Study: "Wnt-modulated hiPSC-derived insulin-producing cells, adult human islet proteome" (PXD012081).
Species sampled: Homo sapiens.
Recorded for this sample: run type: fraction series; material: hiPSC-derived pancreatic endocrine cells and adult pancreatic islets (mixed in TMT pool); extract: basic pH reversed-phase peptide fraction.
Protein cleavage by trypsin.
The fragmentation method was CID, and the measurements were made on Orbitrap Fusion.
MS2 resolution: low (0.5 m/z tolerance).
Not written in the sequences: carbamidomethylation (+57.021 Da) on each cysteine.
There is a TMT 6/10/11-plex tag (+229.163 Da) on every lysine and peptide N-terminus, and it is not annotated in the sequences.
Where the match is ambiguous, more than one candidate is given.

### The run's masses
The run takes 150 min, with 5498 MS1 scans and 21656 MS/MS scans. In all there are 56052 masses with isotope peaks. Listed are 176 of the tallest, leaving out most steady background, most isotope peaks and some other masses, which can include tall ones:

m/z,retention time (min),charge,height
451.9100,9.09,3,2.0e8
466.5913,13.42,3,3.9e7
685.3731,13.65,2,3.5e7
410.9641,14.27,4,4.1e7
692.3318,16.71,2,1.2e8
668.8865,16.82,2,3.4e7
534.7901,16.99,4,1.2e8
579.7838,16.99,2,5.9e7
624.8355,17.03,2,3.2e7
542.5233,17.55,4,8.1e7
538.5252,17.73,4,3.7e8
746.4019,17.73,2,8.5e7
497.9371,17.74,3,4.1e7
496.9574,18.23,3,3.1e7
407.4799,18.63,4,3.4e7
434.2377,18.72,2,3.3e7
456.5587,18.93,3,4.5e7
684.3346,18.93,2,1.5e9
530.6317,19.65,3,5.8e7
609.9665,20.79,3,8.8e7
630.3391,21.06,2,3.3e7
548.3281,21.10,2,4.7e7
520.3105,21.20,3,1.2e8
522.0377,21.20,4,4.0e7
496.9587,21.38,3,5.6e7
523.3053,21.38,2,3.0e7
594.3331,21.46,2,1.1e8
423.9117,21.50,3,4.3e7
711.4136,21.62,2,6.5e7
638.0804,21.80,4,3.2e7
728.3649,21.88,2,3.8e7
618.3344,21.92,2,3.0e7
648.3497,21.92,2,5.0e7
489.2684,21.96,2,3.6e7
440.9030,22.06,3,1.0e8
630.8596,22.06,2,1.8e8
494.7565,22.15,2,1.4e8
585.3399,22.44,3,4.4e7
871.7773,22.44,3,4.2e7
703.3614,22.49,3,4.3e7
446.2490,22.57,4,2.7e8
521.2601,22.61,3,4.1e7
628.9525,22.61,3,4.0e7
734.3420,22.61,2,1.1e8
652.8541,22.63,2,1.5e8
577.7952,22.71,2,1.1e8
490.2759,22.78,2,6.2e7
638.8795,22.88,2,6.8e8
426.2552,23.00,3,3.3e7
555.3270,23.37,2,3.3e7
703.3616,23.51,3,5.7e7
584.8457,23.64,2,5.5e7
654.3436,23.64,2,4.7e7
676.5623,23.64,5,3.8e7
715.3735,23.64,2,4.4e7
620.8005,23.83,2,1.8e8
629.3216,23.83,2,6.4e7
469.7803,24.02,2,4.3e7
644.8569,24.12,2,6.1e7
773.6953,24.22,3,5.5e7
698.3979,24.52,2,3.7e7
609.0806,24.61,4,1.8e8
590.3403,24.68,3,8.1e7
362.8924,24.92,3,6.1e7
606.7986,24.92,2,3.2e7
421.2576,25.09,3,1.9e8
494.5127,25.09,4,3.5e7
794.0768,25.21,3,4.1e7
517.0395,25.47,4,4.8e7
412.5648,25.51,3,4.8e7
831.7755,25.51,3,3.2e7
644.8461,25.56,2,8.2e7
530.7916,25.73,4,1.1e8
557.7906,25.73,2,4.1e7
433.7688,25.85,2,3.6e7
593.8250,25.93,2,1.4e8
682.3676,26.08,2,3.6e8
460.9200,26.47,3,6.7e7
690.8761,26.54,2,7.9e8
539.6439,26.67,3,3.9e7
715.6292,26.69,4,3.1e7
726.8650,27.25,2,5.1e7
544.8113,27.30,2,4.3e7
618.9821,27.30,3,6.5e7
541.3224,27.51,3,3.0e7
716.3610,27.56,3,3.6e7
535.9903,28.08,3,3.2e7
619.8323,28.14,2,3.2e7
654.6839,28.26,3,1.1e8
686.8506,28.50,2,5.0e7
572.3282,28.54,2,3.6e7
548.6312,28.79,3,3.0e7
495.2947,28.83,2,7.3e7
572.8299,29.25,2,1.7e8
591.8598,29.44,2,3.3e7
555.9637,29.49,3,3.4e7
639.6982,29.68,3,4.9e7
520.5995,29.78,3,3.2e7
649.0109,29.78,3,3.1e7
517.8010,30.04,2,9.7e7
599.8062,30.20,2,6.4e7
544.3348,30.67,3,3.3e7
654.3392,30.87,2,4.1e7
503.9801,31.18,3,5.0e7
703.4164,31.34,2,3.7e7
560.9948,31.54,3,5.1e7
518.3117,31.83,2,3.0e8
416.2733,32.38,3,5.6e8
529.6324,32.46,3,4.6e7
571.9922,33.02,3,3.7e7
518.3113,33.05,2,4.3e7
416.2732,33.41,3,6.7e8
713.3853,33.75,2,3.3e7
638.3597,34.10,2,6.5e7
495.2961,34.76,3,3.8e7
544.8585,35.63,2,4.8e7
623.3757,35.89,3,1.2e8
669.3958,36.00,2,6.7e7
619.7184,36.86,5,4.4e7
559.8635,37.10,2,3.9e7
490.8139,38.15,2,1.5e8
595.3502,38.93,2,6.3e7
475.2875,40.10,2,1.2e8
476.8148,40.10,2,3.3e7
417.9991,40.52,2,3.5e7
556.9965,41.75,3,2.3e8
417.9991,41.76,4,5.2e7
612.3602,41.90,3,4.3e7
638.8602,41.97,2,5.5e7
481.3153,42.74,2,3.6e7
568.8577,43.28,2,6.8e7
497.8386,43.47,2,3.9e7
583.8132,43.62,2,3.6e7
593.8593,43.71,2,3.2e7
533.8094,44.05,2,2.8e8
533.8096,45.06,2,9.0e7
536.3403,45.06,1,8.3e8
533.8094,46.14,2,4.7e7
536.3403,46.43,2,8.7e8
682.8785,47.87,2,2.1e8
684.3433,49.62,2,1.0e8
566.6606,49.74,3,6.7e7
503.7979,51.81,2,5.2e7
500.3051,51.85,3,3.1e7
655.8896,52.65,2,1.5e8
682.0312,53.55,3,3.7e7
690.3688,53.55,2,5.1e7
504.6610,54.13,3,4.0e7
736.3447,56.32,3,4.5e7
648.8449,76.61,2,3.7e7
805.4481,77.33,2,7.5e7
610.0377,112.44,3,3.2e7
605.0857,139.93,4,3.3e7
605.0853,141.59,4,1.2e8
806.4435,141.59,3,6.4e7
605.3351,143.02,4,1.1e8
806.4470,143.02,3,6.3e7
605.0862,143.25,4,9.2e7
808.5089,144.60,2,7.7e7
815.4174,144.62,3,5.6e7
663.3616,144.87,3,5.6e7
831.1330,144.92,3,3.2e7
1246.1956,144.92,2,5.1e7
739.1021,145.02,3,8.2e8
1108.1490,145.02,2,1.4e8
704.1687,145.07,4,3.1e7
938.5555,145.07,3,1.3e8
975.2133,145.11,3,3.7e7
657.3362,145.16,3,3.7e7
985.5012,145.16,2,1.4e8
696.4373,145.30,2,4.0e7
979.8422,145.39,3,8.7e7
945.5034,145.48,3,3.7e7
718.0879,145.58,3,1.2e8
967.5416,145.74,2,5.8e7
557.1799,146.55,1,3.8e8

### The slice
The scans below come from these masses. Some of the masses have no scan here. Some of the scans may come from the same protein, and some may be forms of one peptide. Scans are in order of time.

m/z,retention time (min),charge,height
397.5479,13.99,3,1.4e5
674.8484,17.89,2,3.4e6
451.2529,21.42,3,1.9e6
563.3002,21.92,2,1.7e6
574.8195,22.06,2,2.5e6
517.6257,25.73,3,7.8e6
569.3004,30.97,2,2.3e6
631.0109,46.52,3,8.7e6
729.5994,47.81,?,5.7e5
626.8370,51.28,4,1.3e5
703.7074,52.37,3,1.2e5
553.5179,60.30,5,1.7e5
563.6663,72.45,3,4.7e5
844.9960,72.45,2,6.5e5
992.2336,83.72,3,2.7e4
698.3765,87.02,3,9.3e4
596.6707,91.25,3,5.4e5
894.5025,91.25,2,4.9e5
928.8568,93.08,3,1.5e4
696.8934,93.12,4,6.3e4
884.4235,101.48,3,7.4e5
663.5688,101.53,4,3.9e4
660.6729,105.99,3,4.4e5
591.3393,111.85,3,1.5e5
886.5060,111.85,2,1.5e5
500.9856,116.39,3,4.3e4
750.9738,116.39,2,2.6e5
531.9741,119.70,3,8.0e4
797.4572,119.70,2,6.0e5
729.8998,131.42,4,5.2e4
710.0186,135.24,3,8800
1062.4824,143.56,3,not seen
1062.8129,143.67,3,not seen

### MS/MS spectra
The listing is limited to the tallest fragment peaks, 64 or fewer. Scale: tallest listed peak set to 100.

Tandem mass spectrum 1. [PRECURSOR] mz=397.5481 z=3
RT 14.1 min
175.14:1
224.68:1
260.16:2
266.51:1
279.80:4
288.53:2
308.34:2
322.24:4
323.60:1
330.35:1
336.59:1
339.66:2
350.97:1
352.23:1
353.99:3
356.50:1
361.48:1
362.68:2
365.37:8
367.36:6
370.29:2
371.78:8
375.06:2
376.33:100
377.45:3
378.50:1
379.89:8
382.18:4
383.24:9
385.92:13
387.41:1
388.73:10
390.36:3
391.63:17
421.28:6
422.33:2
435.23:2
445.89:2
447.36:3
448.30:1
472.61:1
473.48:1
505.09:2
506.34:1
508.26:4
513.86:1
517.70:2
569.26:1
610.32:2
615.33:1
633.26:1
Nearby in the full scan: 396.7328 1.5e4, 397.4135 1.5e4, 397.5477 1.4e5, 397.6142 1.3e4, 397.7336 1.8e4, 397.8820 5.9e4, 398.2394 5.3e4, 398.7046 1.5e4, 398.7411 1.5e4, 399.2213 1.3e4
First choice: AM[Oxidation]AGGHVFR
Probability correct: 99%
Peak labels:
322.24: y2
421.28: y3
385.92: b6^2+
391.63: p-18^3+
422.33: y3 iso1

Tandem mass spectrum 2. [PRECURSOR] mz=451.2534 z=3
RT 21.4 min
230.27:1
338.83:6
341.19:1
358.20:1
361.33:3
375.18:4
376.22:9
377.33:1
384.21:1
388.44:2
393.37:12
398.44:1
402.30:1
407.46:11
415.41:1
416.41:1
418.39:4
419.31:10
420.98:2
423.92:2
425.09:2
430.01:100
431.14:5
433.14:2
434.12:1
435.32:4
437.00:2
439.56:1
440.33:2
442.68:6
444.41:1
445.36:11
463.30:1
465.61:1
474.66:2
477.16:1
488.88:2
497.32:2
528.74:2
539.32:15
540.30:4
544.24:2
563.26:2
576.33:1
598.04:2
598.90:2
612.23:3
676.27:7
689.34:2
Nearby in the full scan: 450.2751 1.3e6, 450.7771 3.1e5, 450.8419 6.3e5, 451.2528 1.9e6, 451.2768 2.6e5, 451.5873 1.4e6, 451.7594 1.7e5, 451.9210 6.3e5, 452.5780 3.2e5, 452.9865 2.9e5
First choice: EGM[Oxidation]LHYK
Probability correct: 99%
Peak labels:
376.22: y1
539.32: y2
563.26: b3
407.46: b5^2+
445.36: p-18^3+
377.33: y1 iso1
540.30: y2 iso1

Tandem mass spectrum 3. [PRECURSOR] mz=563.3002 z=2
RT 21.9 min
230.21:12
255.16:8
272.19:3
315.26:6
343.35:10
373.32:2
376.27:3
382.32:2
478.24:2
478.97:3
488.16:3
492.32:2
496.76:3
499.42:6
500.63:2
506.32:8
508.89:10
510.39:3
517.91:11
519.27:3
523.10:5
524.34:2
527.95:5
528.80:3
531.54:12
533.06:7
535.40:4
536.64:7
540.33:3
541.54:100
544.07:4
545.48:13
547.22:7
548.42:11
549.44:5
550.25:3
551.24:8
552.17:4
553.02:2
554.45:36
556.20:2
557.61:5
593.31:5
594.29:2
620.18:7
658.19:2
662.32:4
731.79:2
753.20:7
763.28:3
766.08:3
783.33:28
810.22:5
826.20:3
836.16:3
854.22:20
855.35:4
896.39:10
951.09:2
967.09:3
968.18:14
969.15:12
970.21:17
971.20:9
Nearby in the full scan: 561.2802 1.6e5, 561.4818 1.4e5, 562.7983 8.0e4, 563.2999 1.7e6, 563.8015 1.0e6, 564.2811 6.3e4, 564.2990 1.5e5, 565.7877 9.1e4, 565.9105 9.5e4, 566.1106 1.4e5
First choice: LYSCTPR
Probability correct: 99%
Peak labels:
272.19: y2
373.32: y3
533.06: y4
620.18: y5
783.33: y6
343.35: b1
506.32: b2
593.31: b3
753.20: b4
854.22: b5
488.16: b2-18
315.26: a1
478.24: a2
554.45: p-18^2+
594.29: b3 iso1
855.35: b5 iso1

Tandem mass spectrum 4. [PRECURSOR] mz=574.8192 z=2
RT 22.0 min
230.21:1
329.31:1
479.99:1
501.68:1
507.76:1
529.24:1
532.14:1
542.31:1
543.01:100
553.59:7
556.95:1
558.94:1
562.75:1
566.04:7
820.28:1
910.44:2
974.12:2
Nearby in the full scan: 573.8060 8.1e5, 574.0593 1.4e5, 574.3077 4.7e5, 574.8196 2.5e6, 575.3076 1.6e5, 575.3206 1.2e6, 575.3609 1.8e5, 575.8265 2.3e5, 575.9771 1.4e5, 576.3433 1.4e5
First choice: VAAM[Oxidation]LQDR
Probability correct: 90%
Peak labels: none

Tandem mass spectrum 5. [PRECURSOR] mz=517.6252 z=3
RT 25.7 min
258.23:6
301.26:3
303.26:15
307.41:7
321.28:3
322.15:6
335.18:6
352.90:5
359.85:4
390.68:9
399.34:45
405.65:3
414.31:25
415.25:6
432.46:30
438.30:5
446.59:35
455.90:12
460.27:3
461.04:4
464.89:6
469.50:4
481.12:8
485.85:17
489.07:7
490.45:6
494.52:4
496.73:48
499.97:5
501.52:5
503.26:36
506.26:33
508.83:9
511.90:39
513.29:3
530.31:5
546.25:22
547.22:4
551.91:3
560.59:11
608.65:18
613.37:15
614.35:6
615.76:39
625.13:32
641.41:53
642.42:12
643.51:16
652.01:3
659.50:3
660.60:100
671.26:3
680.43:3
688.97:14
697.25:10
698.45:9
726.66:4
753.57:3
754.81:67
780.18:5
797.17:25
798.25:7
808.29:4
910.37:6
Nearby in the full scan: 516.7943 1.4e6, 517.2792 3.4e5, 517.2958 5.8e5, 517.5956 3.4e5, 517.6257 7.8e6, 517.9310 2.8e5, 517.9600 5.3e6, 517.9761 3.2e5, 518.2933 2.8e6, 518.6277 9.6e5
First choice: ALVQLHNNEAGR
Probability correct: 99%
Peak labels:
303.26: y3
432.46: y4
546.25: y5
797.17: y7
399.34: y7^2+
910.37: y8
455.90: y8^2+
301.26: b1
414.31: b2
513.29: b3
641.41: b4
446.59: b6^2+
503.26: b7^2+
625.13: b9^2+
660.60: b10^2+
688.97: b11^2+
613.37: a4
560.59: b8^2+ or y10-18^2+
511.90: p-18^3+
547.22: y5 iso1
642.42: b4 iso1
798.25: y7 iso1

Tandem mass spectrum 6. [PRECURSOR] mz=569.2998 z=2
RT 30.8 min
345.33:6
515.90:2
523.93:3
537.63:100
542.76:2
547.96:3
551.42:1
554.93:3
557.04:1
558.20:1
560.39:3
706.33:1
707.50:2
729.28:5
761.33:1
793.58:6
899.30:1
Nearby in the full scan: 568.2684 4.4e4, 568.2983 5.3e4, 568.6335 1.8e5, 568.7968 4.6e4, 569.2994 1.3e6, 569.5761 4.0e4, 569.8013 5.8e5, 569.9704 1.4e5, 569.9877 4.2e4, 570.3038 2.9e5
First choice: M[Oxidation]GPFDVAR
Probability correct: 90%
Peak labels:
345.33: y3
793.58: b5
560.39: p-18^2+

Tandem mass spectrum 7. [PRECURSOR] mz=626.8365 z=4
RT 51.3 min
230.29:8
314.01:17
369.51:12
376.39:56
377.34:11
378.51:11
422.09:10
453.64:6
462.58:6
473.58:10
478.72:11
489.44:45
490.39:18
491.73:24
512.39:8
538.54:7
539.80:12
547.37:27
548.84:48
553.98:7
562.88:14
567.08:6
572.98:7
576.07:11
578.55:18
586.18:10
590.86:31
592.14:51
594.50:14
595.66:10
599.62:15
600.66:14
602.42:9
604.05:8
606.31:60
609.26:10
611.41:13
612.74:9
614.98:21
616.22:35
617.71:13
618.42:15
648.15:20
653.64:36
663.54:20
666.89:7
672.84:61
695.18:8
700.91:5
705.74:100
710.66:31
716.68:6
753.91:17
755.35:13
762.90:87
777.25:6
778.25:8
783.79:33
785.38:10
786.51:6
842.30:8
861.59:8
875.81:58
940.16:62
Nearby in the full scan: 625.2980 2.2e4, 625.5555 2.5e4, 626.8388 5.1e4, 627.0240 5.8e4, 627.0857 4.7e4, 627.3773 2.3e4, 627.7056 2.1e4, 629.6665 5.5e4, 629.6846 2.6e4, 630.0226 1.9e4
First choice: DSDYLKNDNPEEHLK
Probability correct: 99%
Peak labels:
376.39: y1
489.44: y2
314.01: y3^2+
378.51: y4^2+
606.31: y8^2+
653.64: y12^3+
547.37: b3
590.86: b6^2+
648.15: b7^2+
705.74: b8^2+
875.81: b11^2+
940.16: b12^2+
672.84: b13^3+
710.66: b14^3+ or b4
377.34: y1 iso1
490.39: y2 iso1

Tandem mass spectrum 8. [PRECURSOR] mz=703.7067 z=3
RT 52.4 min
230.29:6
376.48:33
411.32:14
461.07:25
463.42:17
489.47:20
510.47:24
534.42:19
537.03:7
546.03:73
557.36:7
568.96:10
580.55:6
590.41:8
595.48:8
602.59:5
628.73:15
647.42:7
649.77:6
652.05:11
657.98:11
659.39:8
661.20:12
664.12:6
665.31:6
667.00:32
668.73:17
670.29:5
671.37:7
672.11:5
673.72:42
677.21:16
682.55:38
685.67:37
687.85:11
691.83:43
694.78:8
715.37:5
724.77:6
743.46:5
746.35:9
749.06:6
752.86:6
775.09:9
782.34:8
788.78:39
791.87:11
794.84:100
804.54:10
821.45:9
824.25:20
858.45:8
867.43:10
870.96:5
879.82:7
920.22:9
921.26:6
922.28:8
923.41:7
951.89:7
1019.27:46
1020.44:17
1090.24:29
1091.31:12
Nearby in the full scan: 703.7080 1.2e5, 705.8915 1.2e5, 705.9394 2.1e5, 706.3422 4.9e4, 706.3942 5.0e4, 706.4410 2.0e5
First choice: ESNNM[Oxidation]VVPAM[Oxidation]QLASK
Probability correct: 99%
Peak labels:
376.48: y1
463.42: y2
534.42: y3
647.42: y4
546.03: y8^2+
595.48: y9^2+
821.45: b5
411.32: b5^2+
510.47: b7^2+
788.78: b12^2+
824.25: b13^2+
804.54: b5-17
858.45: b14-18^2+

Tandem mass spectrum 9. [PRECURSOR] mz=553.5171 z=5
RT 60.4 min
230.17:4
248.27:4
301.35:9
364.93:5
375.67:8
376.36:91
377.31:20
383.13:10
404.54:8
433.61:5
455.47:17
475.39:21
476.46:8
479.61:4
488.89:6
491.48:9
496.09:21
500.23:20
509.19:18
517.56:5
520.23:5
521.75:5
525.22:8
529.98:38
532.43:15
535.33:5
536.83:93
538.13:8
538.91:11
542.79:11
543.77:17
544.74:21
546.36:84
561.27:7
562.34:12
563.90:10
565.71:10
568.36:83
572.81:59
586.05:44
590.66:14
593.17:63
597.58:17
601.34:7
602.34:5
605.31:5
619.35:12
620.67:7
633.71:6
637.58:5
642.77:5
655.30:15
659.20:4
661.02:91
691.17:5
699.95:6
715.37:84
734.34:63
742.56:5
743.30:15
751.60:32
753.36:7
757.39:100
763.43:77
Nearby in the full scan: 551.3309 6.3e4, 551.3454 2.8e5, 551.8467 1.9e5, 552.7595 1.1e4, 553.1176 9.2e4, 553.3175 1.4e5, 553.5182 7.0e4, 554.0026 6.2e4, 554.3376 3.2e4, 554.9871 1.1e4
First choice: no confident match

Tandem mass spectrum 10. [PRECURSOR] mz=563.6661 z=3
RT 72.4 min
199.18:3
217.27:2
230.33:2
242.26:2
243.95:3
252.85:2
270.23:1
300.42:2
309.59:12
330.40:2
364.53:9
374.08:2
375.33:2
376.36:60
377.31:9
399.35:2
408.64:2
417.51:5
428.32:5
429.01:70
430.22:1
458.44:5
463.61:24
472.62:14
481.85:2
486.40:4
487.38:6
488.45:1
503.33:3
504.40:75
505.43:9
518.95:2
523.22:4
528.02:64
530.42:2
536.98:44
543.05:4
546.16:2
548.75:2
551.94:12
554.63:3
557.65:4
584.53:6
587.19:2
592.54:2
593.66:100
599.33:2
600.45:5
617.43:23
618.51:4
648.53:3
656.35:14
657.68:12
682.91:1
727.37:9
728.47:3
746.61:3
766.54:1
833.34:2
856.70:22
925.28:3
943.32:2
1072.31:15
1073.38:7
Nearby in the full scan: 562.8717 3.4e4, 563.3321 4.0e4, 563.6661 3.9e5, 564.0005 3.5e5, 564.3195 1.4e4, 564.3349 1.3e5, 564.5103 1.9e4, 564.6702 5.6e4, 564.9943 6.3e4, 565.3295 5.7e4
First choice: EVVVAESELQK
Probability correct: 99%
Peak labels:
376.36: y1
504.40: y2
252.85: y2^2+
617.43: y3
309.59: y3^2+
746.61: y4
417.51: y5^2+
481.85: y6^2+
458.44: b2
656.35: b4
727.37: b5
364.53: b5^2+
856.70: b6
429.01: b6^2+
472.62: b7^2+
536.98: b8^2+
593.66: b9^2+
657.68: b10^2+
486.40: y2-18
487.38: y2-17
600.45: y3-17
463.61: b7-18^2+
528.02: b8-18^2+
584.53: b9-18^2+
648.53: b10-18^2+
377.31: y1 iso1
488.45: y2-17 iso1
505.43: y2 iso1
618.51: y3 iso1

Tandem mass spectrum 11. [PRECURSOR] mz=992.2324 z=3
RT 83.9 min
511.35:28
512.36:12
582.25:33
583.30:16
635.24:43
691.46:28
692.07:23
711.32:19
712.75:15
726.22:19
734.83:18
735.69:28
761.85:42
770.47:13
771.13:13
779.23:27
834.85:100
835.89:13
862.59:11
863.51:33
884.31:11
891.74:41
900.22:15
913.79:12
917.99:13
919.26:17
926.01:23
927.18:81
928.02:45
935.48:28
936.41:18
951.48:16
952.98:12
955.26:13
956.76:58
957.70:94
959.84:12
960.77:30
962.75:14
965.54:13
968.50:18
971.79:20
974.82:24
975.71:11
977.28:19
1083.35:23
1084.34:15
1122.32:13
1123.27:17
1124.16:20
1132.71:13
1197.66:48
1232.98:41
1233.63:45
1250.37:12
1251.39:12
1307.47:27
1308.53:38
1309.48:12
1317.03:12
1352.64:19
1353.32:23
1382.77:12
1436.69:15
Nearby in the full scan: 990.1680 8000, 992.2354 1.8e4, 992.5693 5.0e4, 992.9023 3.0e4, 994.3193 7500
First choice: KILAAQGQLSAQGGAQPSVEAPAAPR
Probability correct: 99%
Peak labels:
511.35: y5
582.25: y6
711.32: y7
1307.47: y14
635.24: b8^2+
691.46: b9^2+
734.83: b10^2+
770.47: b11^2+
834.85: b12^2+
863.51: b13^2+
891.74: b14^2+
927.18: b15^2+
1083.35: b18^2+
1132.71: b19^2+
1197.66: b20^2+
1232.98: b21^2+
1317.03: b23^2+
1352.64: b24^2+
917.99: y19^2+ or b15-18^2+
512.36: y5 iso1
583.30: y6 iso1

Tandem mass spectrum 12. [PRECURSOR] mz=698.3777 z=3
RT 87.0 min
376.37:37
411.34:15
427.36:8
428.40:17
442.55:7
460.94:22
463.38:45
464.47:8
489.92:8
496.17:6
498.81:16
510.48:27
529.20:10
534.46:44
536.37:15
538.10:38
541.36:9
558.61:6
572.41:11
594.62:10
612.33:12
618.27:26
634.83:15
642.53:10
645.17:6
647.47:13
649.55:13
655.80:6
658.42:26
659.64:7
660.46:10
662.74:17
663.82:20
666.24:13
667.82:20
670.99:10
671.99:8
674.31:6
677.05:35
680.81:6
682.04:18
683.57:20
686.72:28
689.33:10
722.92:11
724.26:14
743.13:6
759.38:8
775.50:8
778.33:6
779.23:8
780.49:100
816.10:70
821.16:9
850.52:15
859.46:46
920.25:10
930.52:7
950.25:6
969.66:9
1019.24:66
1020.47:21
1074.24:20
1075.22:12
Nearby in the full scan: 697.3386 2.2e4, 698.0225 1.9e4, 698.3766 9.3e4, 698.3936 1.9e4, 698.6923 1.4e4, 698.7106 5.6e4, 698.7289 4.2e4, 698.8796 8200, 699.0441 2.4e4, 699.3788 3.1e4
Relative to scan 8, this peptide measures about 15.99 Da lighter. Shared peaks include that scan's b7^2+, y1, y2, y3 and y4. Moved by the same mass, divided by the ion's charge: that scan's b12^2+ to 780.49, b13^2+ to 816.10, y8^2+ to 538.10.
First choice: ESNNM[Oxidation]VVPAMQLASK
Probability correct: 99%
Peak labels:
376.37: y1
463.38: y2
534.46: y3
647.47: y4
775.50: y5
538.10: y8^2+
674.31: b4
510.48: b7^2+
594.62: b9^2+
724.26: b11^2+
780.49: b12^2+
816.10: b13^2+
859.46: b14^2+
464.47: y2 iso1

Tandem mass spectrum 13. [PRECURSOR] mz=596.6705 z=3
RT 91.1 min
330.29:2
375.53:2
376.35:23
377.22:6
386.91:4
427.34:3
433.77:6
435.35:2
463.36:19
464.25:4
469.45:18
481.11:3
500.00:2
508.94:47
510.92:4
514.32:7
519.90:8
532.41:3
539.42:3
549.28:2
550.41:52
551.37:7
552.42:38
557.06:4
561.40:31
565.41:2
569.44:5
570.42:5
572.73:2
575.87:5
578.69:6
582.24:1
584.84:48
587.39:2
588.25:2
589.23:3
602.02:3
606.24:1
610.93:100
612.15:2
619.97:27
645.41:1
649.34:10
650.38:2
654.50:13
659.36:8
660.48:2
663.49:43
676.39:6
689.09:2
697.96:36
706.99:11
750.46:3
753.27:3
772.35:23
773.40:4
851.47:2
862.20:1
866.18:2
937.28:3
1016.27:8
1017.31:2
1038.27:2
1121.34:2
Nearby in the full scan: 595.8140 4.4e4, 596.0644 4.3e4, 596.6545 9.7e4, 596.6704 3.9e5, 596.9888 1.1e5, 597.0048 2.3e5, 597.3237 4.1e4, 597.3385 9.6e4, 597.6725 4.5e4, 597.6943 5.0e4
First choice: NVYM[Oxidation]LATTVSSK
Probability correct: 99%
Peak labels:
376.35: y1
463.36: y2
550.41: y3
649.34: y4
750.46: y5
753.27: b4
469.45: b6^2+
519.90: b7^2+
619.97: b9^2+
663.49: b10^2+
706.99: b11^2+
532.41: y3-18
510.92: b7-18^2+
561.40: b8-18^2+
610.93: b9-18^2+
654.50: b10-18^2+
697.96: b11-18^2+
377.22: y1 iso1
464.25: y2 iso1
551.37: y3 iso1
650.38: y4 iso1

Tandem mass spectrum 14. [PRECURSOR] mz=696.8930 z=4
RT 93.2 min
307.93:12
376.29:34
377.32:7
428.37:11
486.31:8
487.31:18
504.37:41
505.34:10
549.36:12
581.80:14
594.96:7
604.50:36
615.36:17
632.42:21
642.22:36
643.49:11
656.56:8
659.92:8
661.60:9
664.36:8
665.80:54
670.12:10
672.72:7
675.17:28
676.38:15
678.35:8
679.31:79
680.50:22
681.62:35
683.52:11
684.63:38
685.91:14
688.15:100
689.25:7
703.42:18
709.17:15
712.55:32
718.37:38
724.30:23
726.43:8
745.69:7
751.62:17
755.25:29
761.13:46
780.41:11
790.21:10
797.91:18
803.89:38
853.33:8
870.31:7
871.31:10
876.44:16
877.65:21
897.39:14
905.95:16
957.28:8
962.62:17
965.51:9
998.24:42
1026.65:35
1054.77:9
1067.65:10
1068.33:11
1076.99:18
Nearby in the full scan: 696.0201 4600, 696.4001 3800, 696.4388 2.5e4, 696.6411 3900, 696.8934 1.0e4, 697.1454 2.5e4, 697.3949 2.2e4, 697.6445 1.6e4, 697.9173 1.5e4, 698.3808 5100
First choice: RLVQENQWLREELAGTQQK
Probability correct: 99%
Peak labels:
376.29: y1
504.37: y2
632.42: y3
751.62: y11^2+
965.51: y14^2+
726.43: b4
428.37: b5^2+
549.36: b7^2+
905.95: b12^2+
604.50: b12^3+
962.62: b13^2+
998.24: b14^2+
665.80: b14^3+
1026.65: b15^2+
1076.99: b16^2+
761.13: b17^3+
803.89: b18^3+
486.31: y2-18
487.31: y2-17
615.36: y3-17
1068.33: b16-18^2+
642.22: b13^3+ or b8^2+
377.32: y1 iso1
505.34: y2 iso1

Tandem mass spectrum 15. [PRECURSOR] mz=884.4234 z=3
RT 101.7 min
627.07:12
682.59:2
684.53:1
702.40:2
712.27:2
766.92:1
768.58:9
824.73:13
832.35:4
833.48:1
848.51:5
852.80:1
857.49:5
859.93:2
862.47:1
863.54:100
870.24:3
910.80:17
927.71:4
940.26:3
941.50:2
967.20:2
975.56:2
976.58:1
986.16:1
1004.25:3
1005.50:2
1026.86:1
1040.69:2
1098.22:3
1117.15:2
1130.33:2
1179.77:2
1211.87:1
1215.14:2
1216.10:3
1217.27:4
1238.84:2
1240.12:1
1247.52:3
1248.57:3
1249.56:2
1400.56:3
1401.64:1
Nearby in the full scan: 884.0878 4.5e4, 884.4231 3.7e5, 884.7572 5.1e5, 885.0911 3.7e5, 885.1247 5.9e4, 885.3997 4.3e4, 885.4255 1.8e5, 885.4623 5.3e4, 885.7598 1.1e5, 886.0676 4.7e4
First choice: YTSCETGFKDGDLFM[Oxidation]SYR
Probability correct: 99%
Peak labels:
832.35: y6
1004.25: y8
870.24: b5
824.73: b10^2+
910.80: b12^2+
967.20: b13^2+
1040.69: b14^2+
833.48: y6 iso1

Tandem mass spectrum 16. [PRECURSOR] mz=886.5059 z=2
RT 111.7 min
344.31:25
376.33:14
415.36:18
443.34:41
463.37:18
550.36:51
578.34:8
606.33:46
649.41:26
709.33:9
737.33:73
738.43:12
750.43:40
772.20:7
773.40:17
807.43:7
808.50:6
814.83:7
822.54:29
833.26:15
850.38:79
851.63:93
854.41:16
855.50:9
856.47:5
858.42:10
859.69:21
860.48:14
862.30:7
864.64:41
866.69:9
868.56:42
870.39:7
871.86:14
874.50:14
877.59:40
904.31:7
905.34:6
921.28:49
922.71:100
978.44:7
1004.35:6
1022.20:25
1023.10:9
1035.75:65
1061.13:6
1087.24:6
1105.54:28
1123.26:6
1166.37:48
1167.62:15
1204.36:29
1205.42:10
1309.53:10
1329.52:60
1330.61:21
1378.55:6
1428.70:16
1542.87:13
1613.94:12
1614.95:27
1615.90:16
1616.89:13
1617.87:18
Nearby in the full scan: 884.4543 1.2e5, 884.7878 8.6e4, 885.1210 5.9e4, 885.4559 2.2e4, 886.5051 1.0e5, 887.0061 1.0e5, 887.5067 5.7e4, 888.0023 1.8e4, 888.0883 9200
Against scan 13, the neutral mass is about 15.99 Da lighter. The peaks in common include that scan's y1, y2, y3, y4 and y5. Moved by the same mass: that scan's b4 to 737.33.
First choice: NVYMLATTVSSK
Probability correct: 99%
Peak labels:
376.33: y1
463.37: y2
550.36: y3
649.41: y4
750.43: y5
851.63: y6
922.71: y7
1035.75: y8
1166.37: y9
1329.52: y10
1428.70: y11
344.31: b1
443.34: b2
606.33: b3
737.33: b4
850.38: b5
921.28: b6
1309.53: b10
1004.35: b7-18
1105.54: b8-18
1378.55: b11-18
415.36: a2
578.34: a3
709.33: a4
822.54: a5
877.59: p-18^2+
738.43: b4 iso1
1330.61: y10 iso1

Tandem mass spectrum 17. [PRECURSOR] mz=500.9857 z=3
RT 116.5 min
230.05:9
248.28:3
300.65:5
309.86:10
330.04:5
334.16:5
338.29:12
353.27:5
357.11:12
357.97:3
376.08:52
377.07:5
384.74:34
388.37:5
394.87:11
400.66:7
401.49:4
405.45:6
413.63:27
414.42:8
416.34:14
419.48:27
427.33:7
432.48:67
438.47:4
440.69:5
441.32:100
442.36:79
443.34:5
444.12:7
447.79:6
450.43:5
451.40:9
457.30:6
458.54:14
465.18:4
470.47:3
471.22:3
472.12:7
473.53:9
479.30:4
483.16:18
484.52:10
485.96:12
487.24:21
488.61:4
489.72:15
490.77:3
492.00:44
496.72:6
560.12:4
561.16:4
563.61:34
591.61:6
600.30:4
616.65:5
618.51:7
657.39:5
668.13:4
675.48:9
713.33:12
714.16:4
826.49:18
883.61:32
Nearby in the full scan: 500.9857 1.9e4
First choice: EQILIGLEK
Probability correct: 99%
Peak labels:
376.08: y1
618.51: y3
309.86: y3^2+
675.48: y4
338.29: y4^2+
394.87: y5^2+
451.40: y6^2+
487.24: b2
713.33: b4
357.11: b4^2+
826.49: b5
413.63: b5^2+
883.61: b6
563.61: b8^2+
489.72: b7-18^2+
377.07: y1 iso1
714.16: b4 iso1

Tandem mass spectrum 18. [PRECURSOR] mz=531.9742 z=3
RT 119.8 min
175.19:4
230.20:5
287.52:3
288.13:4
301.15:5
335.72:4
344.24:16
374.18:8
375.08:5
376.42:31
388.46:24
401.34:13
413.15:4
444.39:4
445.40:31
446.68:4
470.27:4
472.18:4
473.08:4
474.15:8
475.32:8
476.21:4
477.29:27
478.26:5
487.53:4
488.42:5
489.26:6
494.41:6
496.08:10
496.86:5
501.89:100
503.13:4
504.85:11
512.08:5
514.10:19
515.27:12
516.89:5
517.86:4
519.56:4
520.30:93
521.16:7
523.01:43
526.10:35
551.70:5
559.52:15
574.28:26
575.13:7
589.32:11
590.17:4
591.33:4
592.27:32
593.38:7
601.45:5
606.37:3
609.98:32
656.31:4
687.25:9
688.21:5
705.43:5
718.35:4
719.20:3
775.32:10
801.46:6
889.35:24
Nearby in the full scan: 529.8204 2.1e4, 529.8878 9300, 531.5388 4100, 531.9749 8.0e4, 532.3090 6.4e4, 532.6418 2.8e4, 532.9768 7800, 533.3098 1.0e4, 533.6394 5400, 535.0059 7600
First choice: VM[Oxidation]IWNLDTK
Probability correct: 99%
Peak labels:
477.29: y2
592.27: y3
705.43: y4
589.32: b3
775.32: b4
388.46: b4^2+
889.35: b5
445.40: b5^2+
501.89: b6^2+
609.98: b8^2+
574.28: y3-18
344.24: y4-18^2+
801.46: y5-18
401.34: y5-18^2+
301.15: a1
559.52: b7^2+ or y7^2+
526.10: p-18^3+
478.26: y2 iso1
575.13: y3-18 iso1
590.17: b3 iso1
593.38: y3 iso1

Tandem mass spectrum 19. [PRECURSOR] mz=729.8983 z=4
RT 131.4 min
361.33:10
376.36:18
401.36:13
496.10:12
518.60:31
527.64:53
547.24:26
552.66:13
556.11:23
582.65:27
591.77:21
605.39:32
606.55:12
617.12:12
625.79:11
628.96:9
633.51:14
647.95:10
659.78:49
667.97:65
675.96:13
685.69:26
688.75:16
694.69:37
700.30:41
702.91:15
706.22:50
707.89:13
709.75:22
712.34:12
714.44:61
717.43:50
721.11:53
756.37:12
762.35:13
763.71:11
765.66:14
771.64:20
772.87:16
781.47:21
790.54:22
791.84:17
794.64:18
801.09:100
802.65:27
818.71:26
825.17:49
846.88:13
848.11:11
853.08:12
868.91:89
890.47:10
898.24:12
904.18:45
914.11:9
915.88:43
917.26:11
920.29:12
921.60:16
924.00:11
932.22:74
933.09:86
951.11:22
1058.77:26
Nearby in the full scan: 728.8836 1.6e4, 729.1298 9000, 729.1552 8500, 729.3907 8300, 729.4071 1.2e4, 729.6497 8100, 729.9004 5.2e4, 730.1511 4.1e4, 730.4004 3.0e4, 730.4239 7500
First choice: MPFPVN[Deamidated]HGASSEDTLLKDAAK
Probability correct: 55%
Close rivals: anything else 45%
Peak labels:
376.36: y1
518.60: y3
633.51: y4
496.10: y5^2+
552.66: y6^2+
781.47: y10^2+
825.17: y11^2+
868.91: y12^2+
904.18: y13^2+
667.97: y15^3+
1058.77: y16^2+
706.22: y16^3+
361.33: b1
605.39: b3
527.64: b7^2+
556.11: b8^2+
606.55: b3 iso1

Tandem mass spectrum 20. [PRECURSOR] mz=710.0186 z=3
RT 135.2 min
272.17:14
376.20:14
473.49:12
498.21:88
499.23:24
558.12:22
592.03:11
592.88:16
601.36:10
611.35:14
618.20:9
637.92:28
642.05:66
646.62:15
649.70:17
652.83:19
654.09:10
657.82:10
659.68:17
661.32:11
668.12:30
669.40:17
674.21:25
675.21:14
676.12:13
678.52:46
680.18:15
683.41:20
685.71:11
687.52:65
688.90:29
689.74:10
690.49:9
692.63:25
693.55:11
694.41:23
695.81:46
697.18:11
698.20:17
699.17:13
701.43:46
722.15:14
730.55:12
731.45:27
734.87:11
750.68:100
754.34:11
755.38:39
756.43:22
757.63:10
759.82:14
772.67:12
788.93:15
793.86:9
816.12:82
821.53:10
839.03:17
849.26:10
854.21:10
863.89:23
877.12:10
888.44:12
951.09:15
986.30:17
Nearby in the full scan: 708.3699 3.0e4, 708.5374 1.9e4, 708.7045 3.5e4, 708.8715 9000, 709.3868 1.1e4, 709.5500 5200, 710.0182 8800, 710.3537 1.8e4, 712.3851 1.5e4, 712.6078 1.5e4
First choice: ILGDCYYCVSGLPEPR
Probability correct: 99%
Peak labels:
272.17: y2
498.21: y4
611.35: y5
755.38: y7
750.68: y12^2+
637.92: b8^2+
687.52: b9^2+
816.12: b12^2+
678.52: b9-18^2+
499.23: y4 iso1
756.43: y7 iso1

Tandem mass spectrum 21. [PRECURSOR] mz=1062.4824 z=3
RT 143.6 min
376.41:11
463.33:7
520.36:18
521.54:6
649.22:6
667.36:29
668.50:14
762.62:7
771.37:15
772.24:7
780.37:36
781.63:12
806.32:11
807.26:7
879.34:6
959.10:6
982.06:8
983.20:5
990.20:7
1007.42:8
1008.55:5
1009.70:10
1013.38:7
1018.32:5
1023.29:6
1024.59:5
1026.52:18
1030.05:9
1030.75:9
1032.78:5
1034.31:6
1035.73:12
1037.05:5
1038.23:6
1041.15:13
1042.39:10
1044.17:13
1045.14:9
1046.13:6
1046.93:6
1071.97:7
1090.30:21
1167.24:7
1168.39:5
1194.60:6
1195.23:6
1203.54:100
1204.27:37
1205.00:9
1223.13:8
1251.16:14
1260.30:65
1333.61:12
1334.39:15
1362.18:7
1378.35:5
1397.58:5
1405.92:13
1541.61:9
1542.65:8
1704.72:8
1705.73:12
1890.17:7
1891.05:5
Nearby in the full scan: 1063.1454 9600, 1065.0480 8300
First choice: AYCYN[Deamidated]GMCQYYDAQCQVIFGSK
Probability correct: 90%
Peak labels:
376.41: y1
463.33: y2
520.36: y3
667.36: y4
780.37: y5
879.34: y6
1007.42: y7
1378.35: b9
1541.61: b10
771.37: b10^2+
1704.72: b11
1009.70: b14^2+
1203.54: b17^2+
1260.30: b18^2+
1333.61: b19^2+
1405.92: b21^2+
649.22: y4-18
1194.60: b17-18^2+
1251.16: b18-18^2+
1090.30: b7 or b15^2+
521.54: y3 iso1
668.50: y4 iso1
1008.55: y7 iso1
1542.65: b10 iso1

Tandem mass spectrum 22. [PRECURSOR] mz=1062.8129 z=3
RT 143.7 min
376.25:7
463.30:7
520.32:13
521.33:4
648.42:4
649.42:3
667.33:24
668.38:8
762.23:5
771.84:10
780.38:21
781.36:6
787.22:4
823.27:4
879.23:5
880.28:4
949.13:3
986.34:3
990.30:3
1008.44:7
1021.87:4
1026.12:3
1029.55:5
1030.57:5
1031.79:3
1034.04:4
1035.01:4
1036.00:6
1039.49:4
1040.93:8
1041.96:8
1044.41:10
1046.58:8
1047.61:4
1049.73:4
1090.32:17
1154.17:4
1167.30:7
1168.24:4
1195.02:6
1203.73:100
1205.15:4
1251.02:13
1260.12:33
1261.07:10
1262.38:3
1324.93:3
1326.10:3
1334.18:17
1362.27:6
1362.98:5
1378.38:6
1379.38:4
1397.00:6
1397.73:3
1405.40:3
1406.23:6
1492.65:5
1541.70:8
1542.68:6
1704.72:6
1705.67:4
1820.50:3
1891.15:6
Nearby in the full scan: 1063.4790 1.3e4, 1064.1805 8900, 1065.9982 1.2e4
First choice: AYCYN[Deamidated]GMCQYYDAQCQVIFGSK selected as M+1
Probability correct: 90%
Peak labels:
376.25: y1
463.30: y2
520.32: y3
667.33: y4
780.38: y5
648.42: y9^2+
787.22: b4
1090.32: b7
1378.38: b9
1541.70: b10
1704.72: b11
1154.17: b16^2+
1203.73: b17^2+
1260.12: b18^2+
1251.02: b18-18^2+
521.33: y3 iso1
668.38: y4 iso1
781.36: y5 iso1
1379.38: b9 iso1
1542.68: b10 iso1
1705.67: b11 iso1

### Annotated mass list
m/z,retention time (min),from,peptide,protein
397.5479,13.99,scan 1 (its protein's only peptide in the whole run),AM[Oxidation]AGGHVFR,HECA (rests on one peptide)
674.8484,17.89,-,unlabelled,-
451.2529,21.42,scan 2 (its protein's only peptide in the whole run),EGM[Oxidation]LHYK,PLEKHM2 (rests on one peptide)
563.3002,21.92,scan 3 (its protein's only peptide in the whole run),LYSCTPR,PDGFC (rests on one peptide)
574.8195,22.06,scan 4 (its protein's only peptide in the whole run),VAAM[Oxidation]LQDR,HSD17B2 (rests on one peptide)
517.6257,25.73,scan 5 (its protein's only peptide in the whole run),ALVQLHNNEAGR,WNT6 (rests on one peptide)
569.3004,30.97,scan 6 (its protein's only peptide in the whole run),M[Oxidation]GPFDVAR,RFC1 (rests on one peptide)
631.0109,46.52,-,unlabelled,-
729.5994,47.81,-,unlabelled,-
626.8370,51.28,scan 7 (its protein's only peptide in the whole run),DSDYLKNDNPEEHLK,MIA3 (rests on one peptide)
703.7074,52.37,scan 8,ESNNM[Oxidation]VVPAM[Oxidation]QLASK,MAU2
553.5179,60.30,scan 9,unlabelled,-
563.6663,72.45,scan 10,EVVVAESELQK,DPCD
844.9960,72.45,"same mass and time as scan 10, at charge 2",EVVVAESELQK,DPCD
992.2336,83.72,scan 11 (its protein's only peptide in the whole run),KILAAQGQLSAQGGAQPSVEAPAAPR,SLC25A22 (rests on one peptide)
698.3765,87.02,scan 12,ESNNM[Oxidation]VVPAMQLASK,MAU2
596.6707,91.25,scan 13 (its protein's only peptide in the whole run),NVYM[Oxidation]LATTVSSK,PGM2L1 (rests on one peptide)
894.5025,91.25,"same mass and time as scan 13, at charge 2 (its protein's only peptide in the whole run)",NVYM[Oxidation]LATTVSSK,PGM2L1 (rests on one peptide)
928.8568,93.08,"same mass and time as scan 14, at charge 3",RLVQENQWLREELAGTQQK,KLC2
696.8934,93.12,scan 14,RLVQENQWLREELAGTQQK,KLC2
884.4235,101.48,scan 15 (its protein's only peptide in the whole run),YTSCETGFKDGDLFM[Oxidation]SYR,NT5C2 (rests on one peptide)
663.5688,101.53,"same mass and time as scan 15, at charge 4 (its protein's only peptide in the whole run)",YTSCETGFKDGDLFM[Oxidation]SYR,NT5C2 (rests on one peptide)
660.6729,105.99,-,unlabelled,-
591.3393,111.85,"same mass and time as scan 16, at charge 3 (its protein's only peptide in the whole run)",NVYMLATTVSSK,PGM2L1 (rests on one peptide)
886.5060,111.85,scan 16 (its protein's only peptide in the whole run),NVYMLATTVSSK,PGM2L1 (rests on one peptide)
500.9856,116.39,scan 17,EQILIGLEK,TUT4
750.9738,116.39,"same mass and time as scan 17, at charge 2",EQILIGLEK,TUT4
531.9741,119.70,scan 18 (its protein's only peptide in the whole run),VM[Oxidation]IWNLDTK,CORO2A (rests on one peptide)
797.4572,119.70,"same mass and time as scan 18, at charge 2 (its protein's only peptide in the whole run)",VM[Oxidation]IWNLDTK,CORO2A (rests on one peptide)
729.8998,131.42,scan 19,MPFPVN[Deamidated]HGASSEDTLLKDAAK (uncertain),"UCHL1, if the peptide is right"
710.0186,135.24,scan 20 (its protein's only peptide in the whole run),ILGDCYYCVSGLPEPR,ADCY8 (rests on one peptide)
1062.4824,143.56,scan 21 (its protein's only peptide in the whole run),AYCYN[Deamidated]GMCQYYDAQCQVIFGSK,ADAM9 (rests on one peptide)
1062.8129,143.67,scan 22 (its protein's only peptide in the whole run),AYCYN[Deamidated]GMCQYYDAQCQVIFGSK selected as M+1,ADAM9 (rests on one peptide)